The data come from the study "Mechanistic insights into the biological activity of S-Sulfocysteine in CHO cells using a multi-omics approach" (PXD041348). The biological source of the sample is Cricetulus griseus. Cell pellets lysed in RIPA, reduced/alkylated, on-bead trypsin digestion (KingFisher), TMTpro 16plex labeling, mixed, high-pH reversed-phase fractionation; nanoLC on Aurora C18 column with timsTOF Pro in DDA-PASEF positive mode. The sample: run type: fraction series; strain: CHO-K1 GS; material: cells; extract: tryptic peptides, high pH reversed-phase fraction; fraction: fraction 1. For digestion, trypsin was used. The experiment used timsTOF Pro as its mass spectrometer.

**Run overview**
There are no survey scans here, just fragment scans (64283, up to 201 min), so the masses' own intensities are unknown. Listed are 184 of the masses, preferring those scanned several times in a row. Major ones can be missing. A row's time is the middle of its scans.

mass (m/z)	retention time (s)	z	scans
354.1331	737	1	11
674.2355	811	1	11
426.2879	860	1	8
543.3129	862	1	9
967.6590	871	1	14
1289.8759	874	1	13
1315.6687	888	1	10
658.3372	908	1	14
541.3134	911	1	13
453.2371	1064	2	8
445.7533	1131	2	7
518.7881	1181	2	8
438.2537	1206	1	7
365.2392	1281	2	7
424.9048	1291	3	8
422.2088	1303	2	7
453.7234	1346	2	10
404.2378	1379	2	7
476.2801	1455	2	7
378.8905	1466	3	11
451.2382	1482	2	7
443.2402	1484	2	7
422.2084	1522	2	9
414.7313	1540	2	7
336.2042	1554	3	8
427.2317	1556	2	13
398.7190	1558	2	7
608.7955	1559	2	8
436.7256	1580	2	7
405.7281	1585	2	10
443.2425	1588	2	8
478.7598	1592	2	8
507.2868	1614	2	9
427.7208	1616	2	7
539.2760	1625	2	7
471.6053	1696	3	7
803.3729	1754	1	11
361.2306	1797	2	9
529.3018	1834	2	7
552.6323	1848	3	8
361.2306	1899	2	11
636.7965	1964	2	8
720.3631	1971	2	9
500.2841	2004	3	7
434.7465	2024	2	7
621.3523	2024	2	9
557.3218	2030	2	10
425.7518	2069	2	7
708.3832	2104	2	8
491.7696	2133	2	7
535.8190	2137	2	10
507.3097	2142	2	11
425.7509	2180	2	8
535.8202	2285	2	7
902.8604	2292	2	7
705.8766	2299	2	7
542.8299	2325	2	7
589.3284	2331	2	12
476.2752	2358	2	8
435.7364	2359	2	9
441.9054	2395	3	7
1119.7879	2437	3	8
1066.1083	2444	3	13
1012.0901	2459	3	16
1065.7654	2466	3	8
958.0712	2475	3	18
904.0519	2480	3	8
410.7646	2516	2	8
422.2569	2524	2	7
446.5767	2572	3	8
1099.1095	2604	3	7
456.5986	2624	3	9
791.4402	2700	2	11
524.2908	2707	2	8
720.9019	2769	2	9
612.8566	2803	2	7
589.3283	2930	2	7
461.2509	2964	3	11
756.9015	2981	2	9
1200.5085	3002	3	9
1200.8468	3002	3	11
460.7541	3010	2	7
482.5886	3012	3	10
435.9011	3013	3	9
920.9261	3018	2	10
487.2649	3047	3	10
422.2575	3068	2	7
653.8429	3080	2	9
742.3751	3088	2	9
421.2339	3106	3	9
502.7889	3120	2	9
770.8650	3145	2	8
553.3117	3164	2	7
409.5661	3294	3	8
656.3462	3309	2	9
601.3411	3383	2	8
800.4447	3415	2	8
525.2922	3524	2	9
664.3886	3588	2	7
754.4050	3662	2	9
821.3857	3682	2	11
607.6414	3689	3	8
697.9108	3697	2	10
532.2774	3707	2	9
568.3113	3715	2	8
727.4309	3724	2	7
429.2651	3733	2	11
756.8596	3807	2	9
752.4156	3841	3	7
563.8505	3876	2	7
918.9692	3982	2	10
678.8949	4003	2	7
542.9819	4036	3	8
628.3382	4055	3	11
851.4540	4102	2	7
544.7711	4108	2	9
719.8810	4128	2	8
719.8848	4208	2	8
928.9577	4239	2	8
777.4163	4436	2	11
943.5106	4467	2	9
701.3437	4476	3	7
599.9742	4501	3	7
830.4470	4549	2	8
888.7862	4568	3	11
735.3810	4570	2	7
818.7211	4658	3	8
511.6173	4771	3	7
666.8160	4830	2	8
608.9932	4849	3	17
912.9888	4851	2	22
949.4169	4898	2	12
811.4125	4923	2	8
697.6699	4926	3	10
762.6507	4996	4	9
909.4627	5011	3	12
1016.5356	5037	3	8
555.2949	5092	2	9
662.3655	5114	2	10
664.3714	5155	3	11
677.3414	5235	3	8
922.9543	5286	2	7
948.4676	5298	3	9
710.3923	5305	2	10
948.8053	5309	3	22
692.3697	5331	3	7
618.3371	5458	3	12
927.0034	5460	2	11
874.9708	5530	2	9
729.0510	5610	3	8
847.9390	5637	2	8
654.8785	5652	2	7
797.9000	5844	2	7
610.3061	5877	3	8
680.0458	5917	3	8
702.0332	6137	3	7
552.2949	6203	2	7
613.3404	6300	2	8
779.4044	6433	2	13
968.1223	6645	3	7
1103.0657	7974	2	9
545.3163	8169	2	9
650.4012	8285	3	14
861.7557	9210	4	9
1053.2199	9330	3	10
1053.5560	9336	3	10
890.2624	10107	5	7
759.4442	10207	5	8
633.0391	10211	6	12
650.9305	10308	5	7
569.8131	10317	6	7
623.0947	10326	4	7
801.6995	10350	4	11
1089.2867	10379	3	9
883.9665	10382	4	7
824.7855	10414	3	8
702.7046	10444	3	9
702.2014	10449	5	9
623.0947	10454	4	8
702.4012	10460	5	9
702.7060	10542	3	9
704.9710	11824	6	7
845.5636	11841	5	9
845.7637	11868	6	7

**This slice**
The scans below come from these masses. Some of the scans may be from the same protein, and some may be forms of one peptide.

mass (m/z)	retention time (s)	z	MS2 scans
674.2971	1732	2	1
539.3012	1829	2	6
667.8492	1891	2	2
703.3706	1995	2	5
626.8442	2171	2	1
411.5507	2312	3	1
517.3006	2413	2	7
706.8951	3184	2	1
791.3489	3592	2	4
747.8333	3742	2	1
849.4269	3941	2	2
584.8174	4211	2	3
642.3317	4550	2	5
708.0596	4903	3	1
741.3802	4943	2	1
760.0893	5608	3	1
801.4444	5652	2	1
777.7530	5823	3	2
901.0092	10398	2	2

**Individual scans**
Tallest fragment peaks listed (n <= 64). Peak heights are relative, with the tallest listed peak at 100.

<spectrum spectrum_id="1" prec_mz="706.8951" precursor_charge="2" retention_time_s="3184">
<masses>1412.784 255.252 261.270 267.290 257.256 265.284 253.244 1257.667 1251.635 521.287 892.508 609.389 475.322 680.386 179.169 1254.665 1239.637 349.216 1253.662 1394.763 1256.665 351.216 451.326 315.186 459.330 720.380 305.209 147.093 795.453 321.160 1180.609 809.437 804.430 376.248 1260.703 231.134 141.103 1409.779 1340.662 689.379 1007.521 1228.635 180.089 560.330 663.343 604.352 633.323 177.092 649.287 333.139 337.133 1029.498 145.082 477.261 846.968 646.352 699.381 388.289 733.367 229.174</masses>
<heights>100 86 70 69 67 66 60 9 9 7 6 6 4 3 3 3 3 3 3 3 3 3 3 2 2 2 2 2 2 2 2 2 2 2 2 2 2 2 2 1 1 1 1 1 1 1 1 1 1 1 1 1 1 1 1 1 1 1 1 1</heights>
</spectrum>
Leading candidate: [TMTpro]-TDPADGTK[TMTpro]
Conf.: 90%
Protein: Ankyrin repeat domain-containing protein SOWAHC isoform X2 (Sowahc, A0A9J7J4N1)
Matched peaks:
- y1, 451.326
- b2, 521.287
- y3, 609.389
- b4, 689.379
- y5, 795.453
- y6, 892.508
- y7, 1007.521
- parent, 1412.784

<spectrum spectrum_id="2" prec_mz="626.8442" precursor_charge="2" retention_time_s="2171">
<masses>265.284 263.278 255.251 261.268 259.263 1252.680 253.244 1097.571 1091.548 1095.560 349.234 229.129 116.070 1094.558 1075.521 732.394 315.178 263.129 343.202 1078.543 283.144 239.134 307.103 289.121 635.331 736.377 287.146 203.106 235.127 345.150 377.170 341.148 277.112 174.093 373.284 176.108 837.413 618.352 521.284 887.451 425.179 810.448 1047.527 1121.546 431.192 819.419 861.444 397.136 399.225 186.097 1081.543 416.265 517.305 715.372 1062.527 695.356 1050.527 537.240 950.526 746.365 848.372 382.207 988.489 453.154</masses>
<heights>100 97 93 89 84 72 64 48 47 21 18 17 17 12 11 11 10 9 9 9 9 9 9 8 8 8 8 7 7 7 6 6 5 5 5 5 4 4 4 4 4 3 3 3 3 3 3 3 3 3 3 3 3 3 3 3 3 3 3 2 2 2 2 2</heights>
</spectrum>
Leading candidate: [TMTpro]-SENTTLQR
Conf.: 85%
Protein: Fatty acid synthase (Fasn, G3GXD7)
Matched peaks:
- y3-NH3, 399.225
- y3, 416.265
- y4, 517.305
- b2, 521.284
- y5, 618.352
- b3, 635.331
- y6-NH3, 715.372
- y6, 732.394
- b4, 736.377
- b5-H2O, 819.419
- b5, 837.413
- y7, 861.444
- b6, 950.526
- b7, 1078.543
- parent, 1252.680

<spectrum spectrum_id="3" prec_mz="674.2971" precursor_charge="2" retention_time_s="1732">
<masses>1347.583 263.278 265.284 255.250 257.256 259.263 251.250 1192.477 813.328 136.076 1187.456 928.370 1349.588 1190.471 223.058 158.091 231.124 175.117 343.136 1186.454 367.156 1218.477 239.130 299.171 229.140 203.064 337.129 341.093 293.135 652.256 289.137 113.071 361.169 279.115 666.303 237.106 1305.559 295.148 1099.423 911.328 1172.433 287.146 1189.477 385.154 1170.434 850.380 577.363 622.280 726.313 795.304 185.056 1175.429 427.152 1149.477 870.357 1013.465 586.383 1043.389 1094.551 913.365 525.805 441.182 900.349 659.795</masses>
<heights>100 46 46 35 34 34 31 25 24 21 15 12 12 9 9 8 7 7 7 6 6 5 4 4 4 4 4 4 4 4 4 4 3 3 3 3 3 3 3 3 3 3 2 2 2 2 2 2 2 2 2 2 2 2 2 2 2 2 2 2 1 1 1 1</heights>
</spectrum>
Leading candidate: [TMTpro]-DDSGNGYC[Carbamidomethyl]R
Conf.: 85%
Protein: Fatty acid synthase (Fasn, G3GXD7)
Matched peaks:
- immonium Y, 136.076
- y1-NH3, 158.091
- y1, 175.117
- y5-NH3, 652.256
- y6, 726.313
- y7, 813.328
- b6, 850.380
- y8-NH3, 911.328
- y8, 928.370
- b7, 1013.465

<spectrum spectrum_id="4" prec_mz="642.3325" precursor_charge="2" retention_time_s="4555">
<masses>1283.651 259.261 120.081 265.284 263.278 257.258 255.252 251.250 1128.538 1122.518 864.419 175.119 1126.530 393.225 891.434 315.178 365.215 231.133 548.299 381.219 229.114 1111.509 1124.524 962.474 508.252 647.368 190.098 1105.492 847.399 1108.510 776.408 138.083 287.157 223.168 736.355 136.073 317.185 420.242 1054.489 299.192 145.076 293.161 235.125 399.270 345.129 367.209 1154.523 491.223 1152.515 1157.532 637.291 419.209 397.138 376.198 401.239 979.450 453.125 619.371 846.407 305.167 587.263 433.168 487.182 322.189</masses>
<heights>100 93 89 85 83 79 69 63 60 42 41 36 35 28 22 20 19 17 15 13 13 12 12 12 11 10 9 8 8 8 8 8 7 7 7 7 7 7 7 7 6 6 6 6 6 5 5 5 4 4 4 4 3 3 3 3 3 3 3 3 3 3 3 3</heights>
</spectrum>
Leading candidate: [TMTpro]-DQVEDAFR
Conf.: 99%
Protein: Fatty acid synthase (Fasn, G3GXD7)
Matched peaks:
- immonium F, 120.081
- y1, 175.119
- y2, 322.189
- y3-NH3, 376.198
- y3, 393.225
- b1, 420.242
- y4-NH3, 491.223
- y4, 508.252
- b2, 548.299
- a3, 619.371
- y5, 637.291
- b3, 647.368
- y6, 736.355
- b4, 776.408
- y7-H2O, 846.407
- y7-NH3, 847.399
- y7, 864.419
- b5, 891.434
- b6, 962.474
- parent, 1283.651

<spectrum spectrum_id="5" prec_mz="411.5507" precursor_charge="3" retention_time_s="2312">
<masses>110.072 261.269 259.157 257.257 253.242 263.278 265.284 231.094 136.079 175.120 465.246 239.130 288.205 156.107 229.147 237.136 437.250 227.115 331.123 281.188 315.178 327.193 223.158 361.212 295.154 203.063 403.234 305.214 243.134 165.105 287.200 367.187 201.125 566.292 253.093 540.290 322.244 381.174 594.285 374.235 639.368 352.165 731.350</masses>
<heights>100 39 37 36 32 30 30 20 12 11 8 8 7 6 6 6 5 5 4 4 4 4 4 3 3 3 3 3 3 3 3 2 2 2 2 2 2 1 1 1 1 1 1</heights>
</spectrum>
Leading candidate: [TMTpro]-C[Carbamidomethyl]EVHDLR
Conf.: 99%
Protein: Kinesin-like protein KIF15 (Kif15, A0A8C2QL71)
Matched peaks:
- immonium H, 110.072
- y1, 175.120
- y2, 288.205
- cleaved tag, 305.214
- int(VHD), 352.165
- y3, 403.234
- a1, 437.250
- b1, 465.246
- y4, 540.290
- a2, 566.292
- b2, 594.285
- y5, 639.368

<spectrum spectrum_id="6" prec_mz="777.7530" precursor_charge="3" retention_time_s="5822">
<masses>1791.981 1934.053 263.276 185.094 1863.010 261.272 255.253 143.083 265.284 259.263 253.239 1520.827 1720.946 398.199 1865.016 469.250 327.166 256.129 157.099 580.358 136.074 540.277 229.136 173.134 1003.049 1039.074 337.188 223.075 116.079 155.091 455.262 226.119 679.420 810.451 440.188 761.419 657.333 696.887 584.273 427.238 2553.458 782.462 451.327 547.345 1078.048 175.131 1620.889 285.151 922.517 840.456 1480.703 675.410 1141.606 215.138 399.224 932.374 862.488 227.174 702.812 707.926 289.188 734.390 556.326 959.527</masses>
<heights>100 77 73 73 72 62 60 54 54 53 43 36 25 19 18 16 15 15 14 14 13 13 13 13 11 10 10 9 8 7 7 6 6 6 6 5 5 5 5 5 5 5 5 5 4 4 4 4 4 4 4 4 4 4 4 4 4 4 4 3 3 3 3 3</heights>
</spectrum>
Leading candidate: [Acetyl]-AAAAAAAATVQRPETETVEK[TMTpro]
Conf.: 99%
Protein: Transmembrane prolyl 4-hydroxylase (P4htm, A0A8C2QPF3)
Matched peaks:
- int(AA), 143.083
- a2, 157.099
- b2, 185.094
- b3, 256.129
- b4, 327.166
- b5, 398.199
- y1, 451.327
- y5^2, 455.262
- b7, 540.277
- y2, 580.358
- y9^2, 696.887
- y11^2, 810.451
- y16^2, 1003.049
- y10, 1520.827
- y12, 1720.946
- y13, 1791.981
- y14, 1863.010
- y15, 1934.053

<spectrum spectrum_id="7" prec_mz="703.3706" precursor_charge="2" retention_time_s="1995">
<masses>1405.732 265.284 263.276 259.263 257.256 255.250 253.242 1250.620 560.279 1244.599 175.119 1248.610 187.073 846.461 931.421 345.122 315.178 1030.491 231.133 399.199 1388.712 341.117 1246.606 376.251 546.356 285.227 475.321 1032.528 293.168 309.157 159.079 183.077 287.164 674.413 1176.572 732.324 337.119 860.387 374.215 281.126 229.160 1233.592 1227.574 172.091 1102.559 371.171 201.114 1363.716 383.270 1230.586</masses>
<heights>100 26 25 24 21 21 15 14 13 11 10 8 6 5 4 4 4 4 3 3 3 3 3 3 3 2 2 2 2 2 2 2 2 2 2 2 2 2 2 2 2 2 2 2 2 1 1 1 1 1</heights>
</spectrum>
Leading candidate: [TMTpro]-AVAQGDGEAQR
Conf.: 90%
Protein: Fatty acid synthase (Fasn, G3GXD7)
Matched peaks:
- y1, 175.119
- y3, 374.215
- b1, 376.251
- b2, 475.321
- b3, 546.356
- y5, 560.279
- b4, 674.413
- y7, 732.324
- b6, 846.461
- y8, 860.387
- y9, 931.421
- y10, 1030.491
- b8, 1032.528
- parent, 1405.732

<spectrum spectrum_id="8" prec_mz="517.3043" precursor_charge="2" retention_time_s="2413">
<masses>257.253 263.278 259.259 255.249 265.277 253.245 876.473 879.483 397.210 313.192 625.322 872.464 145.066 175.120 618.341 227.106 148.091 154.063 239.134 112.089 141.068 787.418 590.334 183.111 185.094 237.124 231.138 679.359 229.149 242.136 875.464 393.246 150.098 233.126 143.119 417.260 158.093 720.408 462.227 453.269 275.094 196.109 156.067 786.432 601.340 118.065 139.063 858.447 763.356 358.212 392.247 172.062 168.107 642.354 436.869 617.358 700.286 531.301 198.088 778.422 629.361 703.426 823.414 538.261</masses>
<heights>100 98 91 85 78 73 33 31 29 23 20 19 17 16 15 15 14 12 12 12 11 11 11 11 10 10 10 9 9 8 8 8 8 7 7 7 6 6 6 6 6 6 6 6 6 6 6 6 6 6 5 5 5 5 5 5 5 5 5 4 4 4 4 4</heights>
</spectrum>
Leading candidate: unknown

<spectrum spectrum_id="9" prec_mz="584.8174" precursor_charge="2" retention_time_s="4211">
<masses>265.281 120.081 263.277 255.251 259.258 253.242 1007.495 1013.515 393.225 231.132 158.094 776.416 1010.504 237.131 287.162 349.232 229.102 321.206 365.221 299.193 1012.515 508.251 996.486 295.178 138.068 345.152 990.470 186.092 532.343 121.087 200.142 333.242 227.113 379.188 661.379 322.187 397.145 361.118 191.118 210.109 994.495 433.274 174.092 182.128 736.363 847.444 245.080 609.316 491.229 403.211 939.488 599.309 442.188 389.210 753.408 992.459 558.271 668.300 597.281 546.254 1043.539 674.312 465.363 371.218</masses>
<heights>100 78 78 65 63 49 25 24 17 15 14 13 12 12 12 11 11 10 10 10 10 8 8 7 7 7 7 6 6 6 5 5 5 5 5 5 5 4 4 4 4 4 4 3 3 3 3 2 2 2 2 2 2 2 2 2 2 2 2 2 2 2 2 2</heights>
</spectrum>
Leading candidate: [TMTpro]-QVEDAFR
Conf.: 40%
Protein: Fatty acid synthase (Fasn, G3GXD7), if the peptide is right
Matched peaks:
- immonium F, 120.081
- y1-NH3, 158.094
- y2, 322.187
- y3, 393.225
- b1, 433.274
- y4-NH3, 491.229
- y4, 508.251
- b2, 532.343
- b3, 661.379
- y6, 736.363
- b4, 776.416
- b5, 847.444

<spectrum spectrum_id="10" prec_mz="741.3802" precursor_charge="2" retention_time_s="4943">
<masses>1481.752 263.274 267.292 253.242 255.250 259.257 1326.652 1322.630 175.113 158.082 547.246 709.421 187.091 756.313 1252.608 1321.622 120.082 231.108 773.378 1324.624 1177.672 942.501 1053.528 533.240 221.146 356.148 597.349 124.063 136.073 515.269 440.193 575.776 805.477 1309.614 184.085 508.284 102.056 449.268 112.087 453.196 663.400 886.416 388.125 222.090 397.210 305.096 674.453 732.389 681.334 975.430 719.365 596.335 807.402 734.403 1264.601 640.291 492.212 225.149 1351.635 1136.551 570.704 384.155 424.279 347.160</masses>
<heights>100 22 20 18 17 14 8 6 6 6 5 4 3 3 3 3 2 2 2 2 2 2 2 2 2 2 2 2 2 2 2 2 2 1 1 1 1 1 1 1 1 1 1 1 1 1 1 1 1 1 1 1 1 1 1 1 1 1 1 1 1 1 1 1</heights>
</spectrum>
Leading candidate: [TMTpro]-GSFLPEEQDR
Conf.: 90%
Protein: Kinesin-like protein KIF15 (Kif15, A0A8C2QL71)
Matched peaks:
- immonium E, 102.056
- immonium R-NH3, 112.087
- immonium F, 120.082
- b2, 449.268
- y4, 547.246
- b3, 596.335
- b4, 709.421
- y6-NH3, 756.313
- y7, 886.416
- parent, 1481.752

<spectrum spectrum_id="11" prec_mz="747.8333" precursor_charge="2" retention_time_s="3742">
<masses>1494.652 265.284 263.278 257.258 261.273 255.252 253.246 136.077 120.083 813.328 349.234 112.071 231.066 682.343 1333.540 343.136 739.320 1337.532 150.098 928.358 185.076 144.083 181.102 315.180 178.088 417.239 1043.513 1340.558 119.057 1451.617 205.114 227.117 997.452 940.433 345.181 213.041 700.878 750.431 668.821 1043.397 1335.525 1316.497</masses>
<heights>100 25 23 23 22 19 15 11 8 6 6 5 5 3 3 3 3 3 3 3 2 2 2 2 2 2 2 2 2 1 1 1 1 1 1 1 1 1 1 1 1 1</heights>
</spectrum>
Compared with scan 3, this peptide measures about 147.07 Da heavier. The peaks in common include scan 3's y7 and y8. Shifted by that mass: scan 3's b6 to 997.452 (b7 here).
Leading candidate: [TMTpro]-FDDSGNGYC[Carbamidomethyl]R
Conf.: 85%
Protein: Fatty acid synthase (Fasn, G3GXD7)
Matched peaks:
- immonium F, 120.083
- immonium Y, 136.077
- b3, 682.343
- parent-NH3^2, 739.320
- y7, 813.328
- y8, 928.358
- b6, 940.433
- b7, 997.452
- y9, 1043.397
- parent, 1494.652

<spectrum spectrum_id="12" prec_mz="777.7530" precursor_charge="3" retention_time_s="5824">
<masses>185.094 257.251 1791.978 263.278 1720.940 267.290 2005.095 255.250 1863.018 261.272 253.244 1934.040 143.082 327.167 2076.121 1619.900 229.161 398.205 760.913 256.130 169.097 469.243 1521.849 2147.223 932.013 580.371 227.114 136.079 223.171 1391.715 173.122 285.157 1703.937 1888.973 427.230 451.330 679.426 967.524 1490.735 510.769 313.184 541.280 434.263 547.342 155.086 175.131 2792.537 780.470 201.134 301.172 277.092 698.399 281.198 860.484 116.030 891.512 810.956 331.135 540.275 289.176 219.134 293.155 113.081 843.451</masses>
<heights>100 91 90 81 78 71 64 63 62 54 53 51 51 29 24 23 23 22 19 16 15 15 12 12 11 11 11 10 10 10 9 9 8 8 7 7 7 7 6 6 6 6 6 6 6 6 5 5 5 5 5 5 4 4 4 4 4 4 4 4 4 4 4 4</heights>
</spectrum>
Same precursor as scan 6 and at about the same time. Shared peaks include scan 6's b4, b5, b7, y2, y12, y13, y14 and y15.
Leading candidate: [Acetyl]-AAAAAAAATVQRPETETVEK[TMTpro]
Conf.: 99%
Protein: Transmembrane prolyl 4-hydroxylase (P4htm, A0A8C2QPF3)
Matched peaks:
- int(AA), 143.082
- b2, 185.094
- b3, 256.130
- int(AAAA), 285.157
- b4, 327.167
- b5, 398.205
- b6, 469.243
- b7, 540.275
- y2, 580.371
- y3, 679.426
- y10^2, 760.913
- y4, 780.470
- y5-H2O, 891.512
- y14^2, 932.013
- y15^2, 967.524
- y11, 1619.900
- y12-NH3, 1703.937
- y12, 1720.940
- y13, 1791.978
- y14, 1863.018
- y15, 1934.040
- y16, 2005.095
- y17, 2076.121

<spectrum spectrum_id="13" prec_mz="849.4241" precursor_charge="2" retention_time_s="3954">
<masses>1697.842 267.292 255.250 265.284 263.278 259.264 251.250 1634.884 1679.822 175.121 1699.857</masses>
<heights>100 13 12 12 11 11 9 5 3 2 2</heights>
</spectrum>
Leading candidate: [TMTpro]-DGC[Carbamidomethyl]LSENTTLQR
Conf.: 60%
Protein: Fatty acid synthase (Fasn, G3GXD7), if the peptide is right
Matched peaks:
- y1, 175.121
- parent, 1697.842

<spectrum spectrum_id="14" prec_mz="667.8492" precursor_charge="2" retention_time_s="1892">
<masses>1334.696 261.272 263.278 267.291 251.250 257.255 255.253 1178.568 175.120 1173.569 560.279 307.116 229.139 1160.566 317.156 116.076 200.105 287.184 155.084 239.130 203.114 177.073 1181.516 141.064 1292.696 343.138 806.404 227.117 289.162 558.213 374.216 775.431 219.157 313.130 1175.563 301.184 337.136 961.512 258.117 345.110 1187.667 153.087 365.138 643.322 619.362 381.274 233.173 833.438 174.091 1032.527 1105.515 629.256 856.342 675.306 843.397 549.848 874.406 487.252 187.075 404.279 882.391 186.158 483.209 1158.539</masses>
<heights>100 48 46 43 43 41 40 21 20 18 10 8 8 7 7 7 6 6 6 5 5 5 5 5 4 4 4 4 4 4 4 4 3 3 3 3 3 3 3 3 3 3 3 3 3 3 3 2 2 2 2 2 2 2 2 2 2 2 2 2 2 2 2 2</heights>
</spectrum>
Leading candidate: [TMTpro]-VAQGDGEAQR
Conf.: 50%
Protein: Fatty acid synthase (Fasn, G3GXD7), if the peptide is right
Matched peaks:
- y1, 175.120
- y3, 374.216
- b1, 404.279
- y5, 560.279
- y6, 675.306
- b5, 775.431
- b8, 1032.527
- b9, 1160.566
- parent, 1334.696

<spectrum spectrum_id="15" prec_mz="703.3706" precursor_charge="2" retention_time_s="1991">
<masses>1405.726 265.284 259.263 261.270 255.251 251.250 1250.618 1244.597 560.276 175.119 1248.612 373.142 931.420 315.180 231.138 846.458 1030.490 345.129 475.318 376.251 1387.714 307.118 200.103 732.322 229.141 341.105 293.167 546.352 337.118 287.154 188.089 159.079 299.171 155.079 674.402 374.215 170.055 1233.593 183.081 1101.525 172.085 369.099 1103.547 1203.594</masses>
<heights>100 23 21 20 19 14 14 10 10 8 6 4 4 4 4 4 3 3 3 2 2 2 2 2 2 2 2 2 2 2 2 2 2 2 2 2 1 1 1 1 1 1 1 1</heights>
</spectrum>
Same precursor as scan 7 and at about the same time. The peaks in common include scan 7's b3, b6, y1, y3, y5, y7, y9 and y10.
Leading candidate: [TMTpro]-AVAQGDGEAQR
Conf.: 90%
Protein: Fatty acid synthase (Fasn, G3GXD7)
Matched peaks:
- y1, 175.119
- y3, 374.215
- b1, 376.251
- b2, 475.318
- b3, 546.352
- y5, 560.276
- y7, 732.322
- b6, 846.458
- y9, 931.420
- y10, 1030.490
- b9, 1103.547
- parent, 1405.726

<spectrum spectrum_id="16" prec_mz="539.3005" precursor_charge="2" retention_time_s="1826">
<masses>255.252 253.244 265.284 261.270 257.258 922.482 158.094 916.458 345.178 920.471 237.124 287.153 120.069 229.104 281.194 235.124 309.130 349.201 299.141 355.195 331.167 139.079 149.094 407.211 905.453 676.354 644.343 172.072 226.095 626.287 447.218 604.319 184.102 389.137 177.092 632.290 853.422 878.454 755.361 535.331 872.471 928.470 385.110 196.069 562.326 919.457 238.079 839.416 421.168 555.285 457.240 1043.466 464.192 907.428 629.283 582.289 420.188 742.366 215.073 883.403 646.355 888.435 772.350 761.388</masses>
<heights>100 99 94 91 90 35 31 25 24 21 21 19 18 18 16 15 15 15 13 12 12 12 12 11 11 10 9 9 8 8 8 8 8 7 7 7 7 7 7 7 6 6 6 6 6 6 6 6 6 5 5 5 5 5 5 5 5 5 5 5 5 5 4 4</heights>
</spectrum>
Leading candidate: [TMTpro]-EAGNINR
Conf.: 35%
Protein: Kinesin-like protein KIF15 (Kif15, A0A8C2QL71), if the peptide is right
Matched peaks:
- y1-NH3, 158.094
- b3, 562.326
- y6, 644.343
- b4, 676.354

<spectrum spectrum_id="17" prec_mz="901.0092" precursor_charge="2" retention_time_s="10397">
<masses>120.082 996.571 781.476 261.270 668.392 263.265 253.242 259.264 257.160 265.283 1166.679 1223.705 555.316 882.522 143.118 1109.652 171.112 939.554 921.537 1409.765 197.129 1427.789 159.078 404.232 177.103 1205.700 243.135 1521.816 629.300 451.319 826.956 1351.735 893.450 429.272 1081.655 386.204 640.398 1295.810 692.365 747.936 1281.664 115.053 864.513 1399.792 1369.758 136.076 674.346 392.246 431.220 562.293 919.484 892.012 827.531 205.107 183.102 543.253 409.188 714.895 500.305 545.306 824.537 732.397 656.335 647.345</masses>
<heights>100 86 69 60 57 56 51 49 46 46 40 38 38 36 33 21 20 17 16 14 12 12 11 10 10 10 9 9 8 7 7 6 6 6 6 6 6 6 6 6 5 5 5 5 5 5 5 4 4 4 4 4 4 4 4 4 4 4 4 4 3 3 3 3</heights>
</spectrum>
Leading candidate: [TMTpro]-SYIITGGLGGFGLEL
Conf.: 99%
Protein: Fatty acid synthase (Fasn, G3GXD7)
Matched peaks:
- immonium F, 120.082
- immonium Y, 136.076
- int(GL-CO), 143.118
- int(TG), 159.078
- int(GL), 171.112
- y2-H2O, 243.135
- b1, 392.246
- b2, 555.316
- a3, 640.398
- b3, 668.392
- y7-H2O, 674.346
- y7, 692.365
- b4, 781.476
- b5-H2O, 864.513
- b5, 882.522
- parent-H2O^2, 892.012
- y10, 919.484
- b6-H2O, 921.537
- b6, 939.554
- b7, 996.571
- a8, 1081.655
- b8, 1109.652
- b9, 1166.679
- b10-H2O, 1205.700
- b10, 1223.705
- a12, 1399.792
- y14, 1409.765
- b12, 1427.789

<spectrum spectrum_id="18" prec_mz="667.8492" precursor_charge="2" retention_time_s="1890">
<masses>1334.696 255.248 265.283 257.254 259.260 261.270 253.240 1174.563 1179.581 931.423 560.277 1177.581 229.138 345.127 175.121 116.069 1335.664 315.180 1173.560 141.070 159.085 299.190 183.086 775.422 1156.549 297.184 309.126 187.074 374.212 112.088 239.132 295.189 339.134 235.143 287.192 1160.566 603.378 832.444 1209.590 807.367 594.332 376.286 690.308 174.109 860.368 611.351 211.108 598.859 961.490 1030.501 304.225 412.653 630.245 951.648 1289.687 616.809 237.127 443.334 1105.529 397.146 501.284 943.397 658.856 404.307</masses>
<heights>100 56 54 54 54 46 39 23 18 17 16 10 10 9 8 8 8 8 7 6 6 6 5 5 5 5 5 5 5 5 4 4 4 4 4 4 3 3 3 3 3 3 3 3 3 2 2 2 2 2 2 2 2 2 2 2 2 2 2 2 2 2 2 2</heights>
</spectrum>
Against scan 7, this peptide measures about 71.04 Da lighter. Recurring here: that scan's y1, y3, y5 and y9. Shifted by that mass: scan 7's b4 to 603.378 (b3 here), b6 to 775.422 (b5 here), b8 to 961.490 (b7 here).
Leading candidate: [TMTpro]-VAQGDGEAQR
Conf.: 60%
Protein: Fatty acid synthase (Fasn, G3GXD7), if the peptide is right
Matched peaks:
- immonium R-NH3, 112.088
- y1, 175.121
- y3, 374.212
- a1, 376.286
- y5, 560.277
- b3, 603.378
- parent-H2O^2, 658.856
- b5, 775.422
- b6, 832.444
- y9, 931.423
- b7, 961.490
- b9, 1160.566
- parent, 1334.696

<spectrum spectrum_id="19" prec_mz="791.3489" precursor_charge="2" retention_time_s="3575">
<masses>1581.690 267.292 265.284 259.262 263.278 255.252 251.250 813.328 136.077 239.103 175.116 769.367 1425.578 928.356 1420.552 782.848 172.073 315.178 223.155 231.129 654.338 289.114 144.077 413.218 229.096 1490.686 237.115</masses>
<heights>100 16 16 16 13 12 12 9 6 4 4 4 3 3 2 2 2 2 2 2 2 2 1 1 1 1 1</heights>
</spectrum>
Relative to scan 11, the neutral mass is about 87.03 Da heavier. Recurring here: scan 11's y7 and y8. Shifted by that mass: that scan's b3 to 769.367 (b4 here).
Leading candidate: [TMTpro]-SFDDSGNGYC[Carbamidomethyl]R
Conf.: 90%
Protein: Fatty acid synthase (Fasn, G3GXD7)
Matched peaks:
- immonium Y, 136.077
- y1, 175.116
- b3, 654.338
- b4, 769.367
- y7, 813.328
- y8, 928.356
- parent, 1581.690

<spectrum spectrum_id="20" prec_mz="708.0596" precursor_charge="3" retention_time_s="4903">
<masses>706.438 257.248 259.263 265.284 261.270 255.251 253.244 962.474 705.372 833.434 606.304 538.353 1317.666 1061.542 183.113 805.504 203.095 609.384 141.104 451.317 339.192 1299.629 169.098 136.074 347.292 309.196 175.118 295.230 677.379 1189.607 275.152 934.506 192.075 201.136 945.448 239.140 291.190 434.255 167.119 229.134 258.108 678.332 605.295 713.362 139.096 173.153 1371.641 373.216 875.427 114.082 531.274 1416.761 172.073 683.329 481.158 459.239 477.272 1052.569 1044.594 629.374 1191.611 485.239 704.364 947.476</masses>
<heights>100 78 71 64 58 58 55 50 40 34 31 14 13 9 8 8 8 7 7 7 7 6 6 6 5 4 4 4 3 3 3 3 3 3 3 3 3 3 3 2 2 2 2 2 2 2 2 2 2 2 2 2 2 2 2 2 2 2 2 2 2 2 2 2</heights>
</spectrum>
Leading candidate: [TMTpro]-EGDVQEVQQVPASK[TMTpro]
Conf.: 99%
Protein: Fatty acid synthase (Fasn, G3GXD7)
Matched peaks:
- b1, 434.255
- y1, 451.317
- y2, 538.353
- b3, 606.304
- y3, 609.384
- a4, 677.379
- b4, 705.372
- y4, 706.438
- y5, 805.504
- b5, 833.434
- b6-NH3, 945.448
- b6, 962.474
- y7-NH3, 1044.594
- b7, 1061.542
- b8, 1189.607
- b9-H2O, 1299.629
- b9, 1317.666

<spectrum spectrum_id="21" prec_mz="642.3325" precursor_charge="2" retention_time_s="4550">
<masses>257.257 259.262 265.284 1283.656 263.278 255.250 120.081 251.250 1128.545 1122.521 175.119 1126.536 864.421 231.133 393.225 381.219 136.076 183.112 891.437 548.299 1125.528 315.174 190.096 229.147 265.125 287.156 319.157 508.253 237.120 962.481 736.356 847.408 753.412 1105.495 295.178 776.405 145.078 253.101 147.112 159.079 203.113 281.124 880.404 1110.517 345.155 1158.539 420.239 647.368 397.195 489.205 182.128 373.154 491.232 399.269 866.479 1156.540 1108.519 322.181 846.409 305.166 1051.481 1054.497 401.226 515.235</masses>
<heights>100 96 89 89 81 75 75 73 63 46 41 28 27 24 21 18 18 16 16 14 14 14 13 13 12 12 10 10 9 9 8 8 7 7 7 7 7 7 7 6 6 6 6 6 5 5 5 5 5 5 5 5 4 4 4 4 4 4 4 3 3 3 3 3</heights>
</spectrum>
The same precursor as scan 4 and at about the same time. Shared peaks include that scan's b5, b6, y1, y2, y3, y4, y6 and y7.
Leading candidate: [TMTpro]-DQVEDAFR
Conf.: 99%
Protein: Fatty acid synthase (Fasn, G3GXD7)
Matched peaks:
- immonium F, 120.081
- y1, 175.119
- y2-NH3, 305.166
- y5^2, 319.157
- y2, 322.181
- y3, 393.225
- b1, 420.239
- y4-NH3, 491.232
- y4, 508.253
- b2, 548.299
- b3, 647.368
- y6, 736.356
- b4, 776.405
- y7-H2O, 846.409
- y7-NH3, 847.408
- y7, 864.421
- b5, 891.437
- b6, 962.481
- parent, 1283.656

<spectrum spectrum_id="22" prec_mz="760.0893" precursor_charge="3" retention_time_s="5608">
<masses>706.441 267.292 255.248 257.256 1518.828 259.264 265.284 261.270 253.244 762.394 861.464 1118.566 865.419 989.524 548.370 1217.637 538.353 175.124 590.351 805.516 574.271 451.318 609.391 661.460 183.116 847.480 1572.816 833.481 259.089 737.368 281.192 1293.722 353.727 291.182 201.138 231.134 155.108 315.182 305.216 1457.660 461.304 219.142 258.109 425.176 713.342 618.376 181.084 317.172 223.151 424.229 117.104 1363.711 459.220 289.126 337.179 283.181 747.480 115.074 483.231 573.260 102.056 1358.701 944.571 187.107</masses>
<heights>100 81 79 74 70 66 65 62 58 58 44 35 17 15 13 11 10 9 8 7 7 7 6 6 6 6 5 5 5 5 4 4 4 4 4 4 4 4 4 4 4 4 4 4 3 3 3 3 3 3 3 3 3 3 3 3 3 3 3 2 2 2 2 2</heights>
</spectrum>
Compared with scan 20, this peptide measures about 156.09 Da heavier. The peaks in common include scan 20's y1, y2, y3, y4 and y5. Moved by the same mass: scan 20's b1 to 590.351 (b3 here), b3 to 762.394 (b5 here), b4 to 861.464 (b6 here), b5 to 989.524 (b7 here), b6 to 1118.566 (b8 here).
Leading candidate: [TMTpro]-GVEGDVQEVQQVPASK[TMTpro]
Conf.: 99%
Protein: Fatty acid synthase (Fasn, G3GXD7)
Matched peaks:
- immonium E, 102.056
- cleaved tag, 305.216
- y4^2, 353.727
- y1, 451.318
- b2, 461.304
- y2, 538.353
- b3, 590.351
- y3, 609.391
- y4, 706.441
- b5, 762.394
- y5, 805.516
- b6, 861.464
- b7, 989.524
- b8, 1118.566
- b9, 1217.637
- b12, 1572.816

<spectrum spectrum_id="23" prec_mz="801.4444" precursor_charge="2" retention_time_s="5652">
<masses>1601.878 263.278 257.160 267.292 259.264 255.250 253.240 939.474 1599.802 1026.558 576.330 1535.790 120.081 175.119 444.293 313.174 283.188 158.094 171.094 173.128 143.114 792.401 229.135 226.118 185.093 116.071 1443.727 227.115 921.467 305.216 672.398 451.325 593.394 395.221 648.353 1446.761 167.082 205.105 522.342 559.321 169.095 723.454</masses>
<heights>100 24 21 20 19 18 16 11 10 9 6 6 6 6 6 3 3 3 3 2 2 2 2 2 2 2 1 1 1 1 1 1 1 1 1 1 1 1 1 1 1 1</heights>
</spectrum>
Leading candidate: [TMTpro]-VGDPQELN[Deamidated]GIVR
Conf.: 85%
Protein: Fatty acid synthase (Fasn, G3GXD7)
Matched peaks:
- y1-NH3, 158.094
- y1, 175.119
- y2-NH3, 257.160
- cleaved tag, 305.216
- y4, 444.293
- y5, 559.321
- b3, 576.330
- y6, 672.398
- y9, 1026.558
- parent, 1601.878

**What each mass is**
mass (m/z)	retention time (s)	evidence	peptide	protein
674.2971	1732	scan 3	[TMTpro]-DDSGNGYC[Carbamidomethyl]R	Fasn
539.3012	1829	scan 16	[TMTpro]-EAGNINR (only a guess)	Kif15, if the peptide is right
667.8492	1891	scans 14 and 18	[TMTpro]-VAQGDGEAQR (uncertain)	Fasn, if the peptide is right
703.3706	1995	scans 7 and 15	[TMTpro]-AVAQGDGEAQR	Fasn
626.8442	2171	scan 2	[TMTpro]-SENTTLQR	Fasn
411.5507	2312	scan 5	[TMTpro]-C[Carbamidomethyl]EVHDLR	Kif15
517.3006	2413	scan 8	not assigned	-
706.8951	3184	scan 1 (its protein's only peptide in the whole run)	[TMTpro]-TDPADGTK[TMTpro]	Sowahc (rests on one peptide)
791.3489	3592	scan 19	[TMTpro]-SFDDSGNGYC[Carbamidomethyl]R	Fasn
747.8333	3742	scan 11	[TMTpro]-FDDSGNGYC[Carbamidomethyl]R	Fasn
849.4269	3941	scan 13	[TMTpro]-DGC[Carbamidomethyl]LSENTTLQR (uncertain)	Fasn, if the peptide is right
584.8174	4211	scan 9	[TMTpro]-QVEDAFR (only a guess)	Fasn, if the peptide is right
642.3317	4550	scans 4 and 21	[TMTpro]-DQVEDAFR	Fasn
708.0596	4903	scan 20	[TMTpro]-EGDVQEVQQVPASK[TMTpro]	Fasn
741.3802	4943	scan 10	[TMTpro]-GSFLPEEQDR	Kif15
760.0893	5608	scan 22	[TMTpro]-GVEGDVQEVQQVPASK[TMTpro]	Fasn
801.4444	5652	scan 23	[TMTpro]-VGDPQELN[Deamidated]GIVR	Fasn
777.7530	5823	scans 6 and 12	[Acetyl]-AAAAAAAATVQRPETETVEK[TMTpro]	P4htm
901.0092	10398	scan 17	[TMTpro]-SYIITGGLGGFGLEL	Fasn

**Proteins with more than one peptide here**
- Scans 2, 3, 4, 7, 11, 15, 17, 19, 20, 21, 22 and 23: 10 peptides of Fatty acid synthase (Fasn, G3GXD7). These scans cover residues 214-224, 299-310, 474-489, 1130-1137, 1826-1833, 1878-1892 and 2108-2118 of its 2503 residues. Scans 9, 13, 14 and 18 may belong here too.
- Scans 5 and 10: 2 peptides of Kinesin-like protein KIF15 (Kif15, A0A8C2QL71). These scans cover residues 479-488 and 798-804 of its 1389 residues. Scan 16 may belong here too.